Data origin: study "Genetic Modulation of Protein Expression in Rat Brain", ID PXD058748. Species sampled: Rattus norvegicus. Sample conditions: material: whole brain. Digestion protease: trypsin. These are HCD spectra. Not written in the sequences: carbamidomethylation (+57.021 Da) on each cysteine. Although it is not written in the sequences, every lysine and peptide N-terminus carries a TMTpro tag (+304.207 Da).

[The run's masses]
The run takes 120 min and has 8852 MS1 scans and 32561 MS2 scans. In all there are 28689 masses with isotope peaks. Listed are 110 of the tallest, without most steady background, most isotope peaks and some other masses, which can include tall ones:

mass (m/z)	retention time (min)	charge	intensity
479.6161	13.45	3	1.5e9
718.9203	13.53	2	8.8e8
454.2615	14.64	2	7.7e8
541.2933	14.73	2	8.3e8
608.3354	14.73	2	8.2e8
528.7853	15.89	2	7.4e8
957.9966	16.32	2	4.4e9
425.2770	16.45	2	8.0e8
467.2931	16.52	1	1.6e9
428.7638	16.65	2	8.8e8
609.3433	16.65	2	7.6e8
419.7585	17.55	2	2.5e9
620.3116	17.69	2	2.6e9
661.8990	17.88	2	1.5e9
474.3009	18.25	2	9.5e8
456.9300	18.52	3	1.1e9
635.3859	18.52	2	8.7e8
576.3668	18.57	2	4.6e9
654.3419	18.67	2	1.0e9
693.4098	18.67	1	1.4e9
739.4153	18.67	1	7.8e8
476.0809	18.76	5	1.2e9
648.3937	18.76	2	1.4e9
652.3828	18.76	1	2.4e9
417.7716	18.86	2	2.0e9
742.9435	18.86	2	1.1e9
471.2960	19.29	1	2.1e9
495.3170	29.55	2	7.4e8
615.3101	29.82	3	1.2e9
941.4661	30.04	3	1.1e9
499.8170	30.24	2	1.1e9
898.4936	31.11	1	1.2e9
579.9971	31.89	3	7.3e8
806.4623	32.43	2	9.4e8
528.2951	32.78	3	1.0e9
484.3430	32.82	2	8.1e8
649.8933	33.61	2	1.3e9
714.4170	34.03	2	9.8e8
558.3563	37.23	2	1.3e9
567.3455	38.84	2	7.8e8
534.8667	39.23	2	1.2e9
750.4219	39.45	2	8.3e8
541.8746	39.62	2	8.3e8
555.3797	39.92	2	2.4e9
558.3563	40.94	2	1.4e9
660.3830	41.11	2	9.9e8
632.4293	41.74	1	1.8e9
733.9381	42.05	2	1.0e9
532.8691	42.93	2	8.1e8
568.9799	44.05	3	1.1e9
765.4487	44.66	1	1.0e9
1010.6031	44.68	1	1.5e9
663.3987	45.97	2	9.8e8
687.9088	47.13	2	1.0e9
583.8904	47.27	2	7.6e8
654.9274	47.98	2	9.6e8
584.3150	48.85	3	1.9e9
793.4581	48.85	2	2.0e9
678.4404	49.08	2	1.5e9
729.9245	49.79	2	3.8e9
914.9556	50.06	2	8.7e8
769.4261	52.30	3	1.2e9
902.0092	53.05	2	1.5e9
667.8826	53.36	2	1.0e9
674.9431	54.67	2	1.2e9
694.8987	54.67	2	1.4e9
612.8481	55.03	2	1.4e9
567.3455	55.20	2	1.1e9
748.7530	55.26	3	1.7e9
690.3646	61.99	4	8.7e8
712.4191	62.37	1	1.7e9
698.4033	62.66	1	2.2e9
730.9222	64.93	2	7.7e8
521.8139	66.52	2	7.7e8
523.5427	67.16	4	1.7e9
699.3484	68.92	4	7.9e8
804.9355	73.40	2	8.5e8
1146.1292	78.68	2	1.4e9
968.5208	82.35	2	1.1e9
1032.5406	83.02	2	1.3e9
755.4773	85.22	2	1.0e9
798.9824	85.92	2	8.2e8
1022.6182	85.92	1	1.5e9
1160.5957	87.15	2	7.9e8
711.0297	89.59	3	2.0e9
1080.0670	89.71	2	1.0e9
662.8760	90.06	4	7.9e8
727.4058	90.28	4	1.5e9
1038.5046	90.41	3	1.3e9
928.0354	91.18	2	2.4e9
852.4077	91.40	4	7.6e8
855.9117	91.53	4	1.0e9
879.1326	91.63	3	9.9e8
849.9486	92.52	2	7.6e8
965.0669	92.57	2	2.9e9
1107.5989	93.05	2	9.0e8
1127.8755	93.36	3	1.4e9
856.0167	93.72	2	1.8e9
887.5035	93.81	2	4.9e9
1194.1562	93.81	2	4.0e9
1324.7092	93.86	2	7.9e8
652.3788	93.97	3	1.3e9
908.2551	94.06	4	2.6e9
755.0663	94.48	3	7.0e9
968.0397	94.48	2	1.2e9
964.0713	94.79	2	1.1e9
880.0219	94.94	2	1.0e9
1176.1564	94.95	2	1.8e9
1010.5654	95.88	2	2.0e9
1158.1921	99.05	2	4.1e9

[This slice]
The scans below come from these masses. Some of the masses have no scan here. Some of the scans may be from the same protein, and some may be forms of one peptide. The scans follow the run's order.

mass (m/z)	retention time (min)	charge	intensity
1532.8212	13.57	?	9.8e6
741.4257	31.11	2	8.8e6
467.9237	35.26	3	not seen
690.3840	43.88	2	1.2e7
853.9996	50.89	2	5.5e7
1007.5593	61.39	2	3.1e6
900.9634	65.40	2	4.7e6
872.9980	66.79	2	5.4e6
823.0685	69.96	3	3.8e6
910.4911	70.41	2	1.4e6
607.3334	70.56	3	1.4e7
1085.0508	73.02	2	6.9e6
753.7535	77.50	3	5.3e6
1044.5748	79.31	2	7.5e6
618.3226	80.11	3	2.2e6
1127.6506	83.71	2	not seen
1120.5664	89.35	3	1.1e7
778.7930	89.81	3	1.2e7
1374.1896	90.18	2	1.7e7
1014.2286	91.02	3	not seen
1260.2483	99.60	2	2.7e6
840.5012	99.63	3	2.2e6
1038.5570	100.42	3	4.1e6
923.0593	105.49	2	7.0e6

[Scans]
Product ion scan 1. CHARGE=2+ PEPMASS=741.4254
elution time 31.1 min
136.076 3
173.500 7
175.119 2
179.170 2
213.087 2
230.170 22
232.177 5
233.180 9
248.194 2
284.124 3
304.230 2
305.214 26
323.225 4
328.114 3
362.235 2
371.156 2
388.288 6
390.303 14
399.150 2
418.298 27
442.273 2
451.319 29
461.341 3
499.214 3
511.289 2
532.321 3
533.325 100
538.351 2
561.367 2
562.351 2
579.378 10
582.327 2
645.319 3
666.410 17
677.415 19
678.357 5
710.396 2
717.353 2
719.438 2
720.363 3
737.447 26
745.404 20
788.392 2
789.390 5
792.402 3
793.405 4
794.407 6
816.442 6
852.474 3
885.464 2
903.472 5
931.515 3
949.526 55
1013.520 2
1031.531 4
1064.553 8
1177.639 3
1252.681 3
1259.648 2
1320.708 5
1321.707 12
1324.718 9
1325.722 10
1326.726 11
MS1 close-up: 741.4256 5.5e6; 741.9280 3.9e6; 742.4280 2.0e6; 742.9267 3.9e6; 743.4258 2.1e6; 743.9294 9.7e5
Best match: LDPDASQK (confidence 99%)
Explained peaks:
- 213.087: int DP
- 284.124: int PDA
- 305.214: whole tag
- 328.114: int DPD
- 371.156: int PDAS
- 390.303: a1
- 399.150: int DPDA
- 418.298: b1
- 451.319: y1
- 499.214: int PDASQ
- 533.325: b2
- 561.367: y2-H2O
- 562.351: y2-NH3
- 579.378: y2
- 666.410: y3
- 719.438: y4-H2O
- 737.447: y4
- 745.404: b4
- 816.442: b5
- 852.474: y5
- 885.464: b6-H2O
- 903.472: b6
- 931.515: y6-H2O
- 949.526: y6
- 1013.520: b7-H2O
- 1031.531: b7
- 1064.553: y7

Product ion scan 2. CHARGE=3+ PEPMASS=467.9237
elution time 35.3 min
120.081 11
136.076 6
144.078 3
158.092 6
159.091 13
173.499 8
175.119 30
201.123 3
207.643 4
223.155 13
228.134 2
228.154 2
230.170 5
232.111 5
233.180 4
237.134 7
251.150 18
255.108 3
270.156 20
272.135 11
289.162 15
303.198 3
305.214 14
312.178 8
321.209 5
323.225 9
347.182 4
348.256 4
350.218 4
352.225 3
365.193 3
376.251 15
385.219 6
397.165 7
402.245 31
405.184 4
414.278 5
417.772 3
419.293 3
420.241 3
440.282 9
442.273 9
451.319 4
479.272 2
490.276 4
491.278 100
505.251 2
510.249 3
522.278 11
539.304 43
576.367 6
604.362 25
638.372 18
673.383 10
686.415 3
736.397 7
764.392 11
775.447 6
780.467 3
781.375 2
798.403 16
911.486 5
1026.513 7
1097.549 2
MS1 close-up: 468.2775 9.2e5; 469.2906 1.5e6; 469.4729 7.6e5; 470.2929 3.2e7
Best match: ADICVHLNR (confidence 99%)
Explained peaks:
- 158.092: y1-NH3
- 175.119: y1
- 223.155: int HL-CO
- 228.134: int LN
- 237.134: int VH
- 251.150: int HL
- 270.156: y4++
- 272.135: y2-NH3
- 289.162: y2
- 305.214: whole tag
- 348.256: a1
- 350.218: int VHL
- 365.193: int HLN
- 376.251: b1
- 385.219: y3-NH3
- 397.165: int CVH
- 402.245: y3
- 491.278: b2
- 505.251: y8-NH3++
- 510.249: int ICVH
- 522.278: y4-NH3
- 539.304: y4
- 576.367: a3
- 604.362: b3
- 638.372: y5
- 736.397: a4
- 764.392: b4
- 781.375: y6-NH3
- 798.403: y6
- 911.486: y7
- 1026.513: y8

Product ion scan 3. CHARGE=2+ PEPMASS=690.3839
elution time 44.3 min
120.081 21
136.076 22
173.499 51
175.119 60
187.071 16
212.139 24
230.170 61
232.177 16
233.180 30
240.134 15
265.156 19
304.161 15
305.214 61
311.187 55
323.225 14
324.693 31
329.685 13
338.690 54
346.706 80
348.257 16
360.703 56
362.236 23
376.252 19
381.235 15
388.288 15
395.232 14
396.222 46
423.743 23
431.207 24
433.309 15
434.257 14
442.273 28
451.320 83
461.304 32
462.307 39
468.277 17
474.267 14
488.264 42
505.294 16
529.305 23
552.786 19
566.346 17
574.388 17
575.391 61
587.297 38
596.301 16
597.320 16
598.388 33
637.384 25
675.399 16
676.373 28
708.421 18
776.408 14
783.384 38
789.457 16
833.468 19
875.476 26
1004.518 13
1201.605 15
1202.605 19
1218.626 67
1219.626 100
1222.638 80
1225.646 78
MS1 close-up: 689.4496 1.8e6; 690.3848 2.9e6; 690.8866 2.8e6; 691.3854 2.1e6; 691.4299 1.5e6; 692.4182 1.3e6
Best match: AEVASAVCLR (confidence 90%)
Explained peaks:
- 175.119: y1
- 305.214: whole tag
- 348.257: a1
- 376.252: b1
- 431.207: y3-NH3
- 505.294: b2
- 675.399: b4
- 776.408: y7
- 833.468: b6
- 875.476: y8
- 1004.518: y9

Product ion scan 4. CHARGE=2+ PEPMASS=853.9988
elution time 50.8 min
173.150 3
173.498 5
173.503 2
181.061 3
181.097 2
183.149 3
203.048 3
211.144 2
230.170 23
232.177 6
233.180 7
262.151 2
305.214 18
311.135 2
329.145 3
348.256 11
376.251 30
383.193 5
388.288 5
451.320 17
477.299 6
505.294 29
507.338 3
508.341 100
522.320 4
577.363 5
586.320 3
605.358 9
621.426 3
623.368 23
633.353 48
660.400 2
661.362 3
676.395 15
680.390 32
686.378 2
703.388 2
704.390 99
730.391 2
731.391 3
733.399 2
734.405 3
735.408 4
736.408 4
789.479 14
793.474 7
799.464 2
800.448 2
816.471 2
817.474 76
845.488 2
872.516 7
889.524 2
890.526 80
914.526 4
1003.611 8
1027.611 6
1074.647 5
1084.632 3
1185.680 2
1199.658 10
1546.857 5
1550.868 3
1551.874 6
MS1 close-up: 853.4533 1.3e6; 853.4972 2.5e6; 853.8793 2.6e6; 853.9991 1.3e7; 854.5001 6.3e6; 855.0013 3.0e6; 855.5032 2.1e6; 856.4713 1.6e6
Best match: no peptide assigned

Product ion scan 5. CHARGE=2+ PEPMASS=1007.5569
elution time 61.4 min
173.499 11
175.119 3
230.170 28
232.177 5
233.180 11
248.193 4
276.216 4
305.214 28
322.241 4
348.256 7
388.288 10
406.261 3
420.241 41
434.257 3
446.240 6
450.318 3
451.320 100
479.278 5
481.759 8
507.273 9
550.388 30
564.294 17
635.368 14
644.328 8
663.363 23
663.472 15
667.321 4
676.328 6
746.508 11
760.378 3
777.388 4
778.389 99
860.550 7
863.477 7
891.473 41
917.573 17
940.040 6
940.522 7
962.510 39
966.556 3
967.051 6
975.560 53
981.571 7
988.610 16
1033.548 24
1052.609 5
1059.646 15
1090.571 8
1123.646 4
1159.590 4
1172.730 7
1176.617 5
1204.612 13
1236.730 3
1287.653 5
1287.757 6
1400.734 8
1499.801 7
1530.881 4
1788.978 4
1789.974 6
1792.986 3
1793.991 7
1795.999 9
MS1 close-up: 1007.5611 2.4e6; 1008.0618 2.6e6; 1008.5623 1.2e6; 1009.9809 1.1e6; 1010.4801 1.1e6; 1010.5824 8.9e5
Best match: DSGVDIAAGNM[Oxidation]LVK (confidence 99%)
Explained peaks:
- 305.214: whole tag
- 420.241: b1
- 451.320: y1
- 479.278: a2
- 507.273: b2
- 550.388: y2
- 564.294: b3
- 635.368: a4
- 663.363: b4
- 663.472: y3
- 746.508: y4-CH4SO
- 760.378: b5-H2O
- 778.389: b5
- 860.550: y5-CH4SO
- 863.477: a6
- 891.473: b6
- 917.573: y6-CH4SO
- 962.510: b7
- 975.560: precursor-CH4SO++
- 981.571: y6
- 988.610: y7-CH4SO
- 1033.548: b8
- 1052.609: y7
- 1059.646: y8-CH4SO
- 1090.571: b9
- 1123.646: y8
- 1172.730: y9-CH4SO
- 1176.617: a10
- 1204.612: b10
- 1236.730: y9
- 1287.653: b11-CH4SO
- 1287.757: y10-CH4SO
- 1400.734: b12-CH4SO
- 1499.801: b13-CH4SO
- 1530.881: y13-CH4SO

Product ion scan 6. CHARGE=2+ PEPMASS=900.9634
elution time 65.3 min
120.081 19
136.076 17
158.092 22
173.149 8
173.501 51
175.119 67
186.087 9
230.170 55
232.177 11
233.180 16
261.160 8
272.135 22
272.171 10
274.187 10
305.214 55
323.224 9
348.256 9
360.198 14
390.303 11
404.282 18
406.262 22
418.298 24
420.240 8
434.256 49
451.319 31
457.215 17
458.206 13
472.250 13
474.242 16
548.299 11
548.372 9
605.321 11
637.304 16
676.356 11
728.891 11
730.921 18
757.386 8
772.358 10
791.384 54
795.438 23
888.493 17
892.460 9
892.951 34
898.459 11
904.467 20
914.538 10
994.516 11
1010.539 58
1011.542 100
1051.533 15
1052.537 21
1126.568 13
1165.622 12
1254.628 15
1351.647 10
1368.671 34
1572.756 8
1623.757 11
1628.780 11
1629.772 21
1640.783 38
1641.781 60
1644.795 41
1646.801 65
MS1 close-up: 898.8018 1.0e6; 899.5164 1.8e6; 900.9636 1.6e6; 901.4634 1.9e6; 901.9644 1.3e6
Best match: ENGADIFLYNANR (confidence 99%)
Explained peaks:
- 120.081: immonium F
- 136.076: immonium Y
- 158.092: y1-NH3
- 175.119: y1
- 272.135: y2-NH3
- 305.214: whole tag
- 360.198: y3
- 406.262: a1
- 434.256: b1
- 457.215: y4-NH3
- 474.242: y4
- 548.299: b2
- 605.321: b3
- 637.304: y5
- 676.356: b4
- 791.384: b5
- 904.467: b6
- 1010.539: y8
- 1051.533: b7

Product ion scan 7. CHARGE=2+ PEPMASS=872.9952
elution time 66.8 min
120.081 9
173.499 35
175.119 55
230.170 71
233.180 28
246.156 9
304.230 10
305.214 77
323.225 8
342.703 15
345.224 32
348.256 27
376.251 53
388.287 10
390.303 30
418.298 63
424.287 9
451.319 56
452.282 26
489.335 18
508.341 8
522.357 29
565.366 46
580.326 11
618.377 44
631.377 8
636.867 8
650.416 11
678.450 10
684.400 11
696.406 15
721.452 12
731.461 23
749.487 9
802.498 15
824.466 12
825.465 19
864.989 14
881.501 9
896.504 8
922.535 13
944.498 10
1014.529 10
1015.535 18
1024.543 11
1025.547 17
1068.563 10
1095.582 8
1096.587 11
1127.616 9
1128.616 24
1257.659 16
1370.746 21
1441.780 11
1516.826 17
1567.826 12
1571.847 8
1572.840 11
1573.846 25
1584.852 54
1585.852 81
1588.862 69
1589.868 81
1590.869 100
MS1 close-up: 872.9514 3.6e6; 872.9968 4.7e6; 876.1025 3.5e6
Best match: ALEIAQNNLEVAR (confidence 99%)
Explained peaks:
- 175.119: y1
- 246.156: y2
- 305.214: whole tag
- 345.224: y3
- 348.256: a1
- 376.251: b1
- 489.335: b2
- 618.377: b3
- 731.461: b4
- 802.498: b5
- 1014.529: y9
- 1127.616: y10

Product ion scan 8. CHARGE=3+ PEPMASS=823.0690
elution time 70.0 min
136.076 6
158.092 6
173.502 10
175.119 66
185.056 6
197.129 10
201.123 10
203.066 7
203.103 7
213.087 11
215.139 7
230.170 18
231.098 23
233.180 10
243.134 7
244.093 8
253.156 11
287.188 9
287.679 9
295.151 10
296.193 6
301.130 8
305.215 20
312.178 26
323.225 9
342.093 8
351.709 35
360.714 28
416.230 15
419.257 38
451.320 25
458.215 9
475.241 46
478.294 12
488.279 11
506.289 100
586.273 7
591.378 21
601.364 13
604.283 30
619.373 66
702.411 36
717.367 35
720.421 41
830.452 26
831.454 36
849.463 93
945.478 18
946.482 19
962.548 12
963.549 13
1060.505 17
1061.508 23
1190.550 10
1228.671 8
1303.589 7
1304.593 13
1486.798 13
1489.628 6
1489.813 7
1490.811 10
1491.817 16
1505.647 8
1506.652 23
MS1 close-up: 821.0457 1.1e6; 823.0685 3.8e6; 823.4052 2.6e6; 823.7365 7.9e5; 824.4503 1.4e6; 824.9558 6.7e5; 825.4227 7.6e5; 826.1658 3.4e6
Best match: NSITEISDNEDDLLEYHR (confidence 99%)
Explained peaks:
- 136.076: immonium Y
- 158.092: y1-NH3
- 175.119: y1
- 185.056: int SD-H2O
- 197.129: int IT-H2O
- 201.123: int SI
- 203.066: int SD
- 203.103: int TE-CO
- 213.087: int TE-H2O
- 215.139: int IT
- 231.098: int TE
- 243.134: int EI
- 244.093: int NE
- 295.151: y2-NH3
- 301.130: int YH
- 305.215: whole tag
- 312.178: y2
- 419.257: b1
- 458.215: y3-NH3
- 475.241: y3
- 478.294: a2
- 488.279: b2-H2O
- 506.289: b2
- 586.273: y4-H2O
- 591.378: a3
- 601.364: b3-H2O
- 604.283: y4
- 619.373: b3
- 702.411: b4-H2O
- 717.367: y5
- 720.421: b4
- 830.452: y6
- 831.454: b5-H2O
- 849.463: b5
- 945.478: y7
- 946.482: y7 isotope
- 962.548: b6
- 963.549: b6 isotope
- 1060.505: y8
- 1303.589: y10
- 1505.647: y12

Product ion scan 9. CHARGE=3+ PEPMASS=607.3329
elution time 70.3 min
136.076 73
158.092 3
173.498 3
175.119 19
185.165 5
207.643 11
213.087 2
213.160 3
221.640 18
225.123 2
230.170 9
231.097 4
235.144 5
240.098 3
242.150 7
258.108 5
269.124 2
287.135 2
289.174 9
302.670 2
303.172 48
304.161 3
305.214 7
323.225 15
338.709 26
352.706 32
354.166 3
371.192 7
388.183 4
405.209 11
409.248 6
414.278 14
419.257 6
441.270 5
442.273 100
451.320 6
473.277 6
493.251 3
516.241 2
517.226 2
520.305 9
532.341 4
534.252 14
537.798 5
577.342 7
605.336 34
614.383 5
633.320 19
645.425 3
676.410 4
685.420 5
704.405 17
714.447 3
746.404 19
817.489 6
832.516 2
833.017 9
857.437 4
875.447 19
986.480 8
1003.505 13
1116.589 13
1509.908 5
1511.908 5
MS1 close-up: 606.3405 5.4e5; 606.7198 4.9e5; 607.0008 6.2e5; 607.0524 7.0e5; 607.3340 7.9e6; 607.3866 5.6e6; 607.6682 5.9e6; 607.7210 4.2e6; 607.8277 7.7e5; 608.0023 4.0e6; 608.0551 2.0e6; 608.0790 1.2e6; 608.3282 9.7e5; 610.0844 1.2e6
Best match: HYVLQELVETER (confidence 99%)
Explained peaks:
- 136.076: immonium Y
- 158.092: y1-NH3
- 175.119: y1
- 185.165: int VL-CO
- 213.087: int ET-H2O
- 213.160: int VL
- 221.640: b1++
- 231.097: int ET
- 240.098: int QE-H2O
- 242.150: int LQ
- 258.108: int QE
- 287.135: y2-NH3
- 303.172: b2++
- 304.161: y2
- 305.214: whole tag
- 352.706: b3++
- 371.192: int LQE
- 388.183: y3-NH3
- 405.209: y3
- 409.248: b4++
- 414.278: a1
- 442.273: b1
- 473.277: b5++
- 493.251: y8-H2O++
- 516.241: y4-H2O
- 517.226: y4-NH3
- 534.252: y4
- 537.798: b6++
- 577.342: a2
- 605.336: b2
- 633.320: y5
- 676.410: a3
- 704.405: b3
- 746.404: y6
- 817.489: b4
- 857.437: y7-H2O
- 875.447: y7
- 986.480: y8-NH3
- 1003.505: y8
- 1116.589: y9

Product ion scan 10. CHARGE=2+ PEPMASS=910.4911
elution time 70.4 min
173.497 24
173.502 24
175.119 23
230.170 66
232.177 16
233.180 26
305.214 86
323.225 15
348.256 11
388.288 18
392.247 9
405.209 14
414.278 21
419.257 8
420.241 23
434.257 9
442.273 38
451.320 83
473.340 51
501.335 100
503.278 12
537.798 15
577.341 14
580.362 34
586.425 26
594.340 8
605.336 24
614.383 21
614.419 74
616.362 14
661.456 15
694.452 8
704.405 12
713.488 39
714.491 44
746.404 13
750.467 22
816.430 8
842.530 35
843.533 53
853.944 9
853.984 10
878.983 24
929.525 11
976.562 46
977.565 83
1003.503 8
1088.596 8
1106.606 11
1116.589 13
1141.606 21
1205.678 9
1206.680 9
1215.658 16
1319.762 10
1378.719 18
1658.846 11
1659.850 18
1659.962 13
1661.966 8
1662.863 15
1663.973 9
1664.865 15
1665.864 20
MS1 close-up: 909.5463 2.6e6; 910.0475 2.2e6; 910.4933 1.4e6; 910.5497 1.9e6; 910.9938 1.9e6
Same neutral mass as scan 9, in a different charge state and at about the same time. Shared peaks include scan 9's b2, b3, b6++, y1, y3, y6, y8 and y9.
Best match: HYVLQELVETER (confidence 90%)
Explained peaks:
- 175.119: y1
- 305.214: whole tag
- 405.209: y3
- 414.278: a1
- 442.273: b1
- 537.798: b6++
- 577.341: a2
- 594.340: b7++
- 605.336: b2
- 704.405: b3
- 746.404: y6
- 1003.503: y8
- 1116.589: y9
- 1215.658: y10
- 1378.719: y11

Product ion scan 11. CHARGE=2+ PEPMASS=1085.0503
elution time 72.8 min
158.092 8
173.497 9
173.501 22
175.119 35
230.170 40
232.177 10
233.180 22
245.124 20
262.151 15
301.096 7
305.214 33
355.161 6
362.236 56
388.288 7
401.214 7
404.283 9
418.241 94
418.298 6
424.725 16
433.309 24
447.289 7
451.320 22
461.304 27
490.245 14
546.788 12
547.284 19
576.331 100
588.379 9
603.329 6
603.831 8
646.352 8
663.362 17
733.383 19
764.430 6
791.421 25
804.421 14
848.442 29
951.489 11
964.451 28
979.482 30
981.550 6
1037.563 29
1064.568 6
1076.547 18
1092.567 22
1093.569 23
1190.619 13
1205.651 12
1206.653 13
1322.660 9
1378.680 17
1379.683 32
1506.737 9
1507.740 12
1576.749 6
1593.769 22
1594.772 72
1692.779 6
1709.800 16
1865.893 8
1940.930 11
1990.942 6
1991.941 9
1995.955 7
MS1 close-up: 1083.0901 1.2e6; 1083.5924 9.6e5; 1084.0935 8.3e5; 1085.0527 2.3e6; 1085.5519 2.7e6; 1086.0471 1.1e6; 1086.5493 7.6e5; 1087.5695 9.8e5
Best match: GVDSQGMLLCASVEGVSR (confidence 99%)
Explained peaks:
- 158.092: y1-NH3
- 175.119: y1
- 245.124: y2-NH3
- 262.151: y2
- 305.214: whole tag
- 362.236: b1
- 401.214: y4-NH3
- 418.241: y4
- 433.309: a2
- 461.304: b2
- 547.284: y5
- 576.331: b3
- 646.352: y6
- 663.362: b4
- 733.383: y7
- 791.421: b5
- 804.421: y8
- 848.442: b6
- 951.489: a7
- 964.451: y9
- 979.482: b7
- 1064.568: a8
- 1076.547: precursor-NH3++
- 1092.567: b8
- 1093.569: b8 isotope
- 1190.619: y11
- 1205.651: b9
- 1206.653: b9 isotope
- 1378.680: y13
- 1506.737: y14
- 1507.740: y14 isotope
- 1576.749: y15-NH3
- 1593.769: y15

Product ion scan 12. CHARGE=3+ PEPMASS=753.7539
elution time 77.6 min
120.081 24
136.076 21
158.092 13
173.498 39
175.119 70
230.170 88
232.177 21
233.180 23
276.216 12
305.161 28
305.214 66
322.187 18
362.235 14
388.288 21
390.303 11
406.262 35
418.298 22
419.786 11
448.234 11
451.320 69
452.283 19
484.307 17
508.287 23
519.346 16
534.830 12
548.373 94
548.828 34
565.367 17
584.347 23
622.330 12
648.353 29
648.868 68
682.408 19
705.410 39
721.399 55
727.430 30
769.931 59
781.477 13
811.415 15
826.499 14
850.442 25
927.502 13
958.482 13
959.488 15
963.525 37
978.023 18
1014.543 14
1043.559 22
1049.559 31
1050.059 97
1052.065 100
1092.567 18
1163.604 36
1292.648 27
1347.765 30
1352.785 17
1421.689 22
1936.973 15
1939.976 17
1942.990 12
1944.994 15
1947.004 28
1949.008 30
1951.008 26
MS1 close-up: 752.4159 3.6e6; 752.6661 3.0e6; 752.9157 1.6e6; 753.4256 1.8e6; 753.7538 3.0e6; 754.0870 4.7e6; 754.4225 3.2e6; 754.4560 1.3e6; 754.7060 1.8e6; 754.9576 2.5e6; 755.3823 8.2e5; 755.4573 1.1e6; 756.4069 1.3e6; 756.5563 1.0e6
Best match: TKEEAELEVNSVFR (confidence 99%)
Explained peaks:
- 120.081: immonium F
- 158.092: y1-NH3
- 175.119: y1
- 305.161: y2-NH3
- 305.214: whole tag
- 322.187: y2
- 406.262: b1
- 419.786: b2++
- 484.307: b3++
- 508.287: y4
- 548.828: b4++
- 584.347: b5++
- 622.330: y5
- 648.868: b6++
- 705.410: b7++
- 721.399: y6
- 769.931: b8++
- 850.442: y7
- 927.502: y13++
- 963.525: y8
- 1092.567: y9
- 1163.604: y10
- 1292.648: y11
- 1421.689: y12

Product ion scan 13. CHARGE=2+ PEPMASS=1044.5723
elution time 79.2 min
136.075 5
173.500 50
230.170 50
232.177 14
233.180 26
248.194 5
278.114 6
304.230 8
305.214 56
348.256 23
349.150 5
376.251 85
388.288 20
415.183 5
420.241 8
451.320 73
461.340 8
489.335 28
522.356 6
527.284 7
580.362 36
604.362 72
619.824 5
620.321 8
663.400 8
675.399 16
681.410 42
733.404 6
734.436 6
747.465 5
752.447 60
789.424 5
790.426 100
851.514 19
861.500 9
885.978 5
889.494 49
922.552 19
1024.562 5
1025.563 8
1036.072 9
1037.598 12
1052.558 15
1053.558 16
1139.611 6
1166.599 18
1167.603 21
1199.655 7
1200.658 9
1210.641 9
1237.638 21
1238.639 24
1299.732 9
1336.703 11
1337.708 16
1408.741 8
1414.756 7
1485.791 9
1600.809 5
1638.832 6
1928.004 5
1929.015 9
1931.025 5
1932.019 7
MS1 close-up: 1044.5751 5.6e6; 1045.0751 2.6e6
Best match: ALDADVYNAVATEK (confidence 99%)
Explained peaks:
- 136.075: immonium Y
- 278.114: int YN
- 305.214: whole tag
- 348.256: a1
- 349.150: int YNA
- 376.251: b1
- 415.183: int LDAD
- 451.320: y1
- 461.340: a2
- 489.335: b2
- 580.362: y2
- 604.362: b3
- 663.400: y3-H2O
- 675.399: b4
- 681.410: y3
- 734.436: y4-H2O
- 752.447: y4
- 790.426: b5
- 851.514: y5
- 861.500: a6
- 889.494: b6
- 922.552: y6
- 1024.562: a7
- 1036.072: precursor-NH3++
- 1052.558: b7
- 1053.558: b7 isotope
- 1166.599: b8
- 1167.603: b8 isotope
- 1199.655: y8
- 1200.658: y8 isotope
- 1237.638: b9
- 1238.639: b9 isotope
- 1336.703: b10
- 1337.708: b10 isotope

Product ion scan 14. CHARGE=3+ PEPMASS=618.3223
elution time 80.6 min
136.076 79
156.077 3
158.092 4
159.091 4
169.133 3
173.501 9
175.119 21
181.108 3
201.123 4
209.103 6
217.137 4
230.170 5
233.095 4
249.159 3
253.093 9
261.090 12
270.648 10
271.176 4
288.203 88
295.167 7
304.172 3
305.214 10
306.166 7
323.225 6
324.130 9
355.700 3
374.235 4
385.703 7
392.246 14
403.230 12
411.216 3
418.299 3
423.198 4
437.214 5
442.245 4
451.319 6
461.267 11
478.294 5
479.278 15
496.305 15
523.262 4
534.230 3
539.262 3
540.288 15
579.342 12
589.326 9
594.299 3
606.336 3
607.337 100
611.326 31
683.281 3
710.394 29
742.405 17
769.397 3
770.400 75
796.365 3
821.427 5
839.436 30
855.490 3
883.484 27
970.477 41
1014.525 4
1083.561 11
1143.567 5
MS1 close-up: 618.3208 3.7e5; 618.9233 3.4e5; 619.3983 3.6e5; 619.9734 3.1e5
Best match: SSQYLMEVAHDLR (confidence 99%)
Explained peaks:
- 136.076: immonium Y
- 158.092: y1-NH3
- 175.119: y1
- 181.108: int AH-CO
- 209.103: int AH
- 233.095: int ME-CO
- 253.093: int HD
- 261.090: int ME
- 270.648: y4++
- 271.176: y2-NH3
- 288.203: y2
- 305.214: whole tag
- 306.166: y5++
- 324.130: int AHD
- 355.700: y6++
- 392.246: b1
- 403.230: y3
- 411.216: y7-H2O++
- 423.198: int VAHD
- 437.214: int EVAH
- 461.267: b2-H2O
- 479.278: b2
- 523.262: y4-NH3
- 540.288: y4
- 579.342: a3
- 589.326: b3-H2O
- 594.299: y5-NH3
- 607.337: b3
- 611.326: y5
- 710.394: y6
- 742.405: a4
- 770.400: b4
- 821.427: y7-H2O
- 839.436: y7
- 855.490: a5
- 883.484: b5
- 970.477: y8
- 1014.525: b6
- 1083.561: y9
- 1143.567: b7

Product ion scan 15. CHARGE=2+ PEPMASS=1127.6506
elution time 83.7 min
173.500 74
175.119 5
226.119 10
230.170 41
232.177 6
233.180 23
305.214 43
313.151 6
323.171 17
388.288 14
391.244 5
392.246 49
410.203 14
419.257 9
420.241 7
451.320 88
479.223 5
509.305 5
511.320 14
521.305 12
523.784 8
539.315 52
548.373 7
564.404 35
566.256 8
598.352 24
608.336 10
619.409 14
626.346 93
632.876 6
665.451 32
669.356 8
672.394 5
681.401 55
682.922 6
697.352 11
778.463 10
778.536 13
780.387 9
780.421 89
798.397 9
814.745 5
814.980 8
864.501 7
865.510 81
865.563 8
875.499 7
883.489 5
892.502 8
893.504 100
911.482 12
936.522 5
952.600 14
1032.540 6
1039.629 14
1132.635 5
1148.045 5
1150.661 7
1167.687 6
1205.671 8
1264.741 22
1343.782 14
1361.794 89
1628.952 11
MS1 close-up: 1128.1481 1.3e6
Best match: SFSPGLPPQSSSLTLK (confidence 99%)
Explained peaks:
- 226.119: int PQ
- 305.214: whole tag
- 313.151: int PQS
- 323.171: int PPQ
- 392.246: b1
- 410.203: int PPQS
- 451.320: y1
- 511.320: a2
- 521.305: b2-H2O
- 539.315: b2
- 564.404: y2
- 598.352: a3
- 608.336: b3-H2O
- 626.346: b3
- 632.876: y9++
- 665.451: y3
- 672.394: y10-H2O++
- 681.401: y10++
- 778.536: y4
- 780.421: b5
- 814.980: y13++
- 865.510: a6
- 865.563: y5
- 875.499: b6-H2O
- 893.504: b6
- 952.600: y6
- 1039.629: y7
- 1150.661: y8-NH3
- 1167.687: y8
- 1264.741: y9
- 1343.782: y10-H2O
- 1361.794: y10
- 1628.952: y13

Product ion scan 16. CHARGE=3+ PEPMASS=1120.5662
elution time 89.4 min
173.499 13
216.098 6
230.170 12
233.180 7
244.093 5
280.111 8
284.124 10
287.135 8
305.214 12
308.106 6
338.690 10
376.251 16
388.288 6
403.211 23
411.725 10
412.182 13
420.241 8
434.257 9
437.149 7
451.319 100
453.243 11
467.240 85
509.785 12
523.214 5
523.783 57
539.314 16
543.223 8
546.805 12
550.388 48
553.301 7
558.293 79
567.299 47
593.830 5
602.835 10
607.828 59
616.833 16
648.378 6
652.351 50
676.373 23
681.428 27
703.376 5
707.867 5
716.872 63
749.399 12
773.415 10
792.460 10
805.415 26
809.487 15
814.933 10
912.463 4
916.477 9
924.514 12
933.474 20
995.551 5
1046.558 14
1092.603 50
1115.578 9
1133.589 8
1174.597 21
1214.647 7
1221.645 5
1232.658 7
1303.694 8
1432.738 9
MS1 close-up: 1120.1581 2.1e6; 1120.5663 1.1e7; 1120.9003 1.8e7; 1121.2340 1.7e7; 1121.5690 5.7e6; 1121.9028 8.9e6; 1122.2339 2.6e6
Best match: AYHEQLSVAEITNACFEPANQMVK isolated at M+1 (confidence 90%)
Explained peaks:
- 216.098: int TN
- 280.111: int CF-CO
- 287.135: int TNA
- 305.214: whole tag
- 308.106: int CF
- 338.690: b3++
- 376.251: b1
- 403.211: b4++
- 412.182: int EPAN
- 437.149: int CFE
- 451.319: y1
- 467.240: b5++
- 523.783: b6++
- 539.314: b2
- 550.388: y2
- 558.293: b7-H2O++
- 567.299: b7++
- 607.828: b8-H2O++
- 616.833: b8++
- 648.378: a3
- 652.351: b9++
- 676.373: b3
- 681.428: y3
- 707.867: b10-H2O++
- 716.872: b10++
- 773.415: b11++
- 792.460: y4-NH3
- 805.415: b4
- 809.487: y4
- 814.933: b12-H2O++
- 916.477: b14++
- 933.474: b5
- 1046.558: b6
- 1115.578: b7-H2O
- 1133.589: b7
- 1214.647: b8-H2O
- 1232.658: b8
- 1303.694: b9
- 1432.738: b10

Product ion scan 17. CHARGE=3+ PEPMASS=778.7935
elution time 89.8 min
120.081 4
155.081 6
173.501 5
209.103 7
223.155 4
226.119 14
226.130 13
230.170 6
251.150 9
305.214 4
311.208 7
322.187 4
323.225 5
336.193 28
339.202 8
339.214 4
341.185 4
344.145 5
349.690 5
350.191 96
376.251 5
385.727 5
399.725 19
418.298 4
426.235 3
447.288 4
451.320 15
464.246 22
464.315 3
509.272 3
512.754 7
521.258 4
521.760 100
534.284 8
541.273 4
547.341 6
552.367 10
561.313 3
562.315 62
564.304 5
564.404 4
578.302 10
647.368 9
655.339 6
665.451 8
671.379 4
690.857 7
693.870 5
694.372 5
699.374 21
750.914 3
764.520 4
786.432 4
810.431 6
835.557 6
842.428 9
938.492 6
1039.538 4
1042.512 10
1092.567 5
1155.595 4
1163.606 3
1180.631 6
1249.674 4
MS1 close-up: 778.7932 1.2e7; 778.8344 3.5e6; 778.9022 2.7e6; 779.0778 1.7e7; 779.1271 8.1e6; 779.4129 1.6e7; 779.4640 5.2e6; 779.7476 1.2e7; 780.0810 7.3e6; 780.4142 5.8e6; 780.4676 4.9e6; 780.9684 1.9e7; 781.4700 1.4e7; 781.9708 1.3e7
Best match: NDLYQTPLHLAVITK (confidence 90%)
Explained peaks:
- 305.214: whole tag
- 451.320: y1
- 534.284: b2
- 552.367: y2
- 647.368: b3
- 665.451: y3
- 693.870: b9++
- 694.372: b9++ isotope
- 764.520: y4
- 810.431: b4
- 835.557: y5
- 938.492: b5
- 1039.538: b6
- 1249.674: b8

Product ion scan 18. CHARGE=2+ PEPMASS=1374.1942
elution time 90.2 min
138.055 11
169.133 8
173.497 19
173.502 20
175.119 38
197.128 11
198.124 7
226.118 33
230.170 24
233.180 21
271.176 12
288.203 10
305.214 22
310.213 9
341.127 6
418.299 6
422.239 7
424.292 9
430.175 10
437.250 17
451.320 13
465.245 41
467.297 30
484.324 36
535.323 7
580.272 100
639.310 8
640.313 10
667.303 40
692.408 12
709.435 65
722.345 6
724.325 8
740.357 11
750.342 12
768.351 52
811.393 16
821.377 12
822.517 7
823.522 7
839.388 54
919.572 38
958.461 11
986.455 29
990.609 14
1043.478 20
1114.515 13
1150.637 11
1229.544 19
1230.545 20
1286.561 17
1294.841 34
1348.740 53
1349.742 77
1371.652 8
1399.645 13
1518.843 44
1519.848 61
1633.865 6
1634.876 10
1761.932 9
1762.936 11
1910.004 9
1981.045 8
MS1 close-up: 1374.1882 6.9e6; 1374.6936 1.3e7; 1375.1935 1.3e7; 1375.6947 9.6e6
Best match: CDSTAFGADGLPTCAPLPQPVLR (confidence 99%)
Explained peaks:
- 169.133: int PV-CO
- 175.119: y1
- 197.128: int PV
- 198.124: int PQ-CO
- 226.118: int PQ
- 271.176: y2-NH3
- 288.203: y2
- 305.214: whole tag
- 310.213: int PVL
- 422.239: int PQPV
- 430.175: int PTCA
- 437.250: a1
- 465.245: b1
- 467.297: y4-NH3
- 484.324: y4
- 535.323: int PQPVL
- 580.272: b2
- 639.310: a3
- 640.313: int PTCAPL
- 667.303: b3
- 692.408: y6-NH3
- 709.435: y6
- 740.357: a4
- 750.342: b4-H2O
- 768.351: b4
- 811.393: a5
- 821.377: b5-H2O
- 822.517: y7
- 823.522: y7 isotope
- 839.388: b5
- 919.572: y8
- 958.461: a6
- 986.455: b6
- 990.609: y9
- 1043.478: b7
- 1114.515: b8
- 1150.637: y10
- 1229.544: b9
- 1230.545: b9 isotope
- 1286.561: b10
- 1348.740: y12
- 1349.742: y12 isotope
- 1371.652: a11
- 1399.645: b11
- 1518.843: y14
- 1519.848: y14 isotope
- 1633.865: y15
- 1634.876: y15 isotope
- 1761.932: y17
- 1762.936: y17 isotope

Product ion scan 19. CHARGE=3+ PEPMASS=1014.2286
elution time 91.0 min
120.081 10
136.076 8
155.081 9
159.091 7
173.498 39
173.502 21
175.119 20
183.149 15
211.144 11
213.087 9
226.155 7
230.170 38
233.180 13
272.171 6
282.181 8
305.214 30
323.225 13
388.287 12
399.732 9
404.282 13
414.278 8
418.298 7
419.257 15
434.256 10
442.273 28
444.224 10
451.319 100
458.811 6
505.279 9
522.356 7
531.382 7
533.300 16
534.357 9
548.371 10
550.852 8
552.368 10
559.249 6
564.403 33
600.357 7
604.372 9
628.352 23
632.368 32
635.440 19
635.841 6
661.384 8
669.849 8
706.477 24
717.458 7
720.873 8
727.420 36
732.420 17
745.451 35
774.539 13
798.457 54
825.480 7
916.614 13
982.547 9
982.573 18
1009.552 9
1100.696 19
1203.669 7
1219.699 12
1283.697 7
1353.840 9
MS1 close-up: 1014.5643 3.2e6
Best match: HWVAPGGPYSTETPGVPSPIAALK (confidence 99%)
Explained peaks:
- 136.076: immonium Y
- 155.081: int PG
- 159.091: immonium W
- 183.149: int PI-CO
- 211.144: int PI
- 282.181: int PIA
- 305.214: whole tag
- 399.732: b4++
- 414.278: a1
- 442.273: b1
- 451.319: y1
- 458.811: y6++
- 505.279: b7++
- 550.852: y8++
- 559.249: int PGGPYS
- 564.403: y2
- 600.357: a2
- 628.352: b2
- 635.440: y3
- 669.849: b10-H2O++
- 706.477: y4
- 727.420: b3
- 798.457: b4
- 916.614: y6
- 1009.552: b7
- 1100.696: y8
- 1353.840: y11

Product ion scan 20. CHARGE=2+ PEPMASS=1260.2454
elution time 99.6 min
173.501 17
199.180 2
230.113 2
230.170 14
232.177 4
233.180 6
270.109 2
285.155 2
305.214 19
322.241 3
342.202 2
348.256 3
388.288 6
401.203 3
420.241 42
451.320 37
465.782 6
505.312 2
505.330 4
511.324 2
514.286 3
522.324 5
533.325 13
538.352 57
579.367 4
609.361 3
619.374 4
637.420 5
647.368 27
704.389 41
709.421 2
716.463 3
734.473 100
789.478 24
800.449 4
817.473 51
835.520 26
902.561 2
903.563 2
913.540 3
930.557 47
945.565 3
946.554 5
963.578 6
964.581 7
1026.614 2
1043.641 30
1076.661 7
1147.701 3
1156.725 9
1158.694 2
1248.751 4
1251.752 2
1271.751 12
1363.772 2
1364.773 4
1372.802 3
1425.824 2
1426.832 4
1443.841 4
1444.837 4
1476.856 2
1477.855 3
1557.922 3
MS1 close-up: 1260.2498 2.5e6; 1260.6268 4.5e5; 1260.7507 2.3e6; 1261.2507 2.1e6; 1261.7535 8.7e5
Best match: DLNGILLLDTALQTPVSK (confidence 99%)
Explained peaks:
- 230.113: int QT
- 285.155: int LNG
- 305.214: whole tag
- 342.202: int LLD
- 401.203: int LDTA
- 420.241: b1
- 451.320: y1
- 505.330: a2
- 533.325: b2
- 538.352: y2
- 619.374: a3
- 637.420: y3
- 647.368: b3
- 704.389: b4
- 716.463: y4-H2O
- 734.473: y4
- 789.478: a5
- 800.449: b5-NH3
- 817.473: b5
- 835.520: y5
- 902.561: a6
- 903.563: a6 isotope
- 930.557: b6
- 945.565: y6-H2O
- 946.554: y6-NH3
- 963.578: y6
- 964.581: y6 isotope
- 1026.614: b7-NH3
- 1043.641: b7
- 1076.661: y7
- 1147.701: y8
- 1156.725: b8
- 1248.751: y9
- 1271.751: b9
- 1363.772: y10
- 1372.802: b10
- 1425.824: b11-H2O
- 1443.841: b11
- 1444.837: b11 isotope
- 1476.856: y11
- 1477.855: y11 isotope

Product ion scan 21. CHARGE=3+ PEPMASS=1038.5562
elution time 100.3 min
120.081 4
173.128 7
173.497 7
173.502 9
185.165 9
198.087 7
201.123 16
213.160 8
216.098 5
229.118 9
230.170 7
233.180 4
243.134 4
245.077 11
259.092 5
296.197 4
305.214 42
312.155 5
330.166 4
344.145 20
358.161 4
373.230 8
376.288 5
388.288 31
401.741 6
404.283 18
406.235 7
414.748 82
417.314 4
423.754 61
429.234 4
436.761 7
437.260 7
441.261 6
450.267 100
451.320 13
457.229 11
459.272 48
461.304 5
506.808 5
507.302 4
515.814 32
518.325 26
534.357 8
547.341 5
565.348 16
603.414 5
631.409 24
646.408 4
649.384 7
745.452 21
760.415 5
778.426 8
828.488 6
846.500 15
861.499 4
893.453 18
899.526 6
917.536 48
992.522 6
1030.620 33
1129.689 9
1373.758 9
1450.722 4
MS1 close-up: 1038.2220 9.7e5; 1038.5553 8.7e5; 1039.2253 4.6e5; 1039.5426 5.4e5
Best match: VNINTALVEDIISLEEVDEDM[Oxidation]K (confidence 90%)
Explained peaks:
- 305.214: whole tag
- 312.155: int SLE-H2O
- 330.166: int SLE
- 344.145: int VED
- 358.161: int EDI
- 376.288: a1
- 404.283: b1
- 429.234: int DIIS
- 451.320: y1
- 457.229: int LVED
- 518.325: b2
- 534.357: y2-CH4SO
- 603.414: a3
- 631.409: b3
- 649.384: y3-CH4SO
- 745.452: b4
- 778.426: y4-CH4SO
- 828.488: b5-H2O
- 846.500: b5
- 893.453: y5-CH4SO
- 899.526: b6-H2O
- 917.536: b6
- 992.522: y6-CH4SO
- 1030.620: b7
- 1129.689: b8
- 1373.758: b10
- 1450.722: y10-CH4SO

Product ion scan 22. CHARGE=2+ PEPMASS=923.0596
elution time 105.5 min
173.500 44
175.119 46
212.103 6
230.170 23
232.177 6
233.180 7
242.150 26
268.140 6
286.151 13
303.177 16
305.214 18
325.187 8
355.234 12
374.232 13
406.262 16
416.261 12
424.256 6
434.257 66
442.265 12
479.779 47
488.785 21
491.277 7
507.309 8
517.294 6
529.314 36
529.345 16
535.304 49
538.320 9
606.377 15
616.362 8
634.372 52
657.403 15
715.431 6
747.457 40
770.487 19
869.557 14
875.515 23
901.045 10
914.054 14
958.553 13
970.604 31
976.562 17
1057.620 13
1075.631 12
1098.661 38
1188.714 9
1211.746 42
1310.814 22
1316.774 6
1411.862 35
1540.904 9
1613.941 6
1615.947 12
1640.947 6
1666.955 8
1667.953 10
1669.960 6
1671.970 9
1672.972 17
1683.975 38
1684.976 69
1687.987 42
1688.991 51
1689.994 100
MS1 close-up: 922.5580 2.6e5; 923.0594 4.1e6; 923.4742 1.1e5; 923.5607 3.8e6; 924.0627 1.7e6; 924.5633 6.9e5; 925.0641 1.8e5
Best match: ETVLQTVLQLIQR (confidence 99%)
Explained peaks:
- 175.119: y1
- 242.150: int LQ
- 286.151: y2-NH3
- 303.177: y2
- 305.214: whole tag
- 355.234: int LQL
- 406.262: a1
- 416.261: y3
- 434.257: b1
- 442.265: int TVLQ
- 507.309: a2
- 517.294: b2-H2O
- 529.345: y4
- 535.304: b2
- 606.377: y10++
- 616.362: b3-H2O
- 634.372: b3
- 657.403: y5
- 747.457: b4
- 770.487: y6
- 869.557: y7
- 875.515: b5
- 914.054: precursor-H2O++
- 958.553: b6-H2O
- 970.604: y8
- 976.562: b6
- 1057.620: b7-H2O
- 1075.631: b7
- 1098.661: y9
- 1188.714: b8
- 1211.746: y10
- 1310.814: y11
- 1316.774: b9
- 1411.862: y12

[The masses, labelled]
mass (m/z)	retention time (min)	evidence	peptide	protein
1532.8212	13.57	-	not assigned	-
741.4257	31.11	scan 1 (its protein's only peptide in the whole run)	LDPDASQK	Treacher Collins Franceschetti syndrome 1, homolog (Predicted), isoform CRA_a (A6IXE0) (rests on one peptide)
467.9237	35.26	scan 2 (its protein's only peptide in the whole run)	ADICVHLNR	Kcnh1 (or a close relative) (rests on one peptide)
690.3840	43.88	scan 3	AEVASAVCLR	Birc6
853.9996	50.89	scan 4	not assigned	-
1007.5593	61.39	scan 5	DSGVDIAAGNM[Oxidation]LVK	Gart
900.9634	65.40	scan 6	ENGADIFLYNANR	Birc6
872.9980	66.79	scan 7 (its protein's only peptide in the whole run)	ALEIAQNNLEVAR	Cblb (rests on one peptide)
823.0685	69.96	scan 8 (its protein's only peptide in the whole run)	NSITEISDNEDDLLEYHR	Phldb1 (rests on one peptide)
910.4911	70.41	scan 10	HYVLQELVETER	Trio
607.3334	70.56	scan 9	HYVLQELVETER	Trio
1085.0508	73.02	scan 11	GVDSQGMLLCASVEGVSR	Yars1
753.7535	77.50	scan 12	TKEEAELEVNSVFR	Cmpk2
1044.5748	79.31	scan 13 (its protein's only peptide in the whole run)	ALDADVYNAVATEK	RNA ligase 1 (Q6AXM9) (rests on one peptide)
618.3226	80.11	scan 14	SSQYLMEVAHDLR	Lars1
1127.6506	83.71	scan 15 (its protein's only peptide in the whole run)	SFSPGLPPQSSSLTLK	Fitm2 (rests on one peptide)
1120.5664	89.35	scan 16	AYHEQLSVAEITNACFEPANQMVK isolated at M+1	Tuba1a (or a close relative)
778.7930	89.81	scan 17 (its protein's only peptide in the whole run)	NDLYQTPLHLAVITK	Nfkb1 (rests on one peptide)
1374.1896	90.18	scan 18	CDSTAFGADGLPTCAPLPQPVLR	Astn1
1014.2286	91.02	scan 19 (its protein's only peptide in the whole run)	HWVAPGGPYSTETPGVPSPIAALK	Irf2bp1 (rests on one peptide)
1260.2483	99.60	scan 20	DLNGILLLDTALQTPVSK	Birc6
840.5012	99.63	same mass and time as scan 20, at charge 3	DLNGILLLDTALQTPVSK	Birc6
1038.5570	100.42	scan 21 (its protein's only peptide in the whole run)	VNINTALVEDIISLEEVDEDM[Oxidation]K	Mrrf (rests on one peptide)
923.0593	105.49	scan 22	ETVLQTVLQLIQR	Cmpk2

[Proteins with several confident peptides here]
- Scans 3, 6 and 20: 3 peptides of Dual E2 ubiquitin-conjugating enzyme/E3 ubiquitin-protein ligase BIRC6 (Birc6, A0A0G2JZ53). These scans cover residues 199-216, 2768-2780 and 3362-3371 of its 4949 residues.
- Scans 12 and 22: 2 peptides of UMP-CMP kinase 2, mitochondrial (Cmpk2, D3ZC63). These scans cover residues 394-407 and 432-444 of its 447 residues.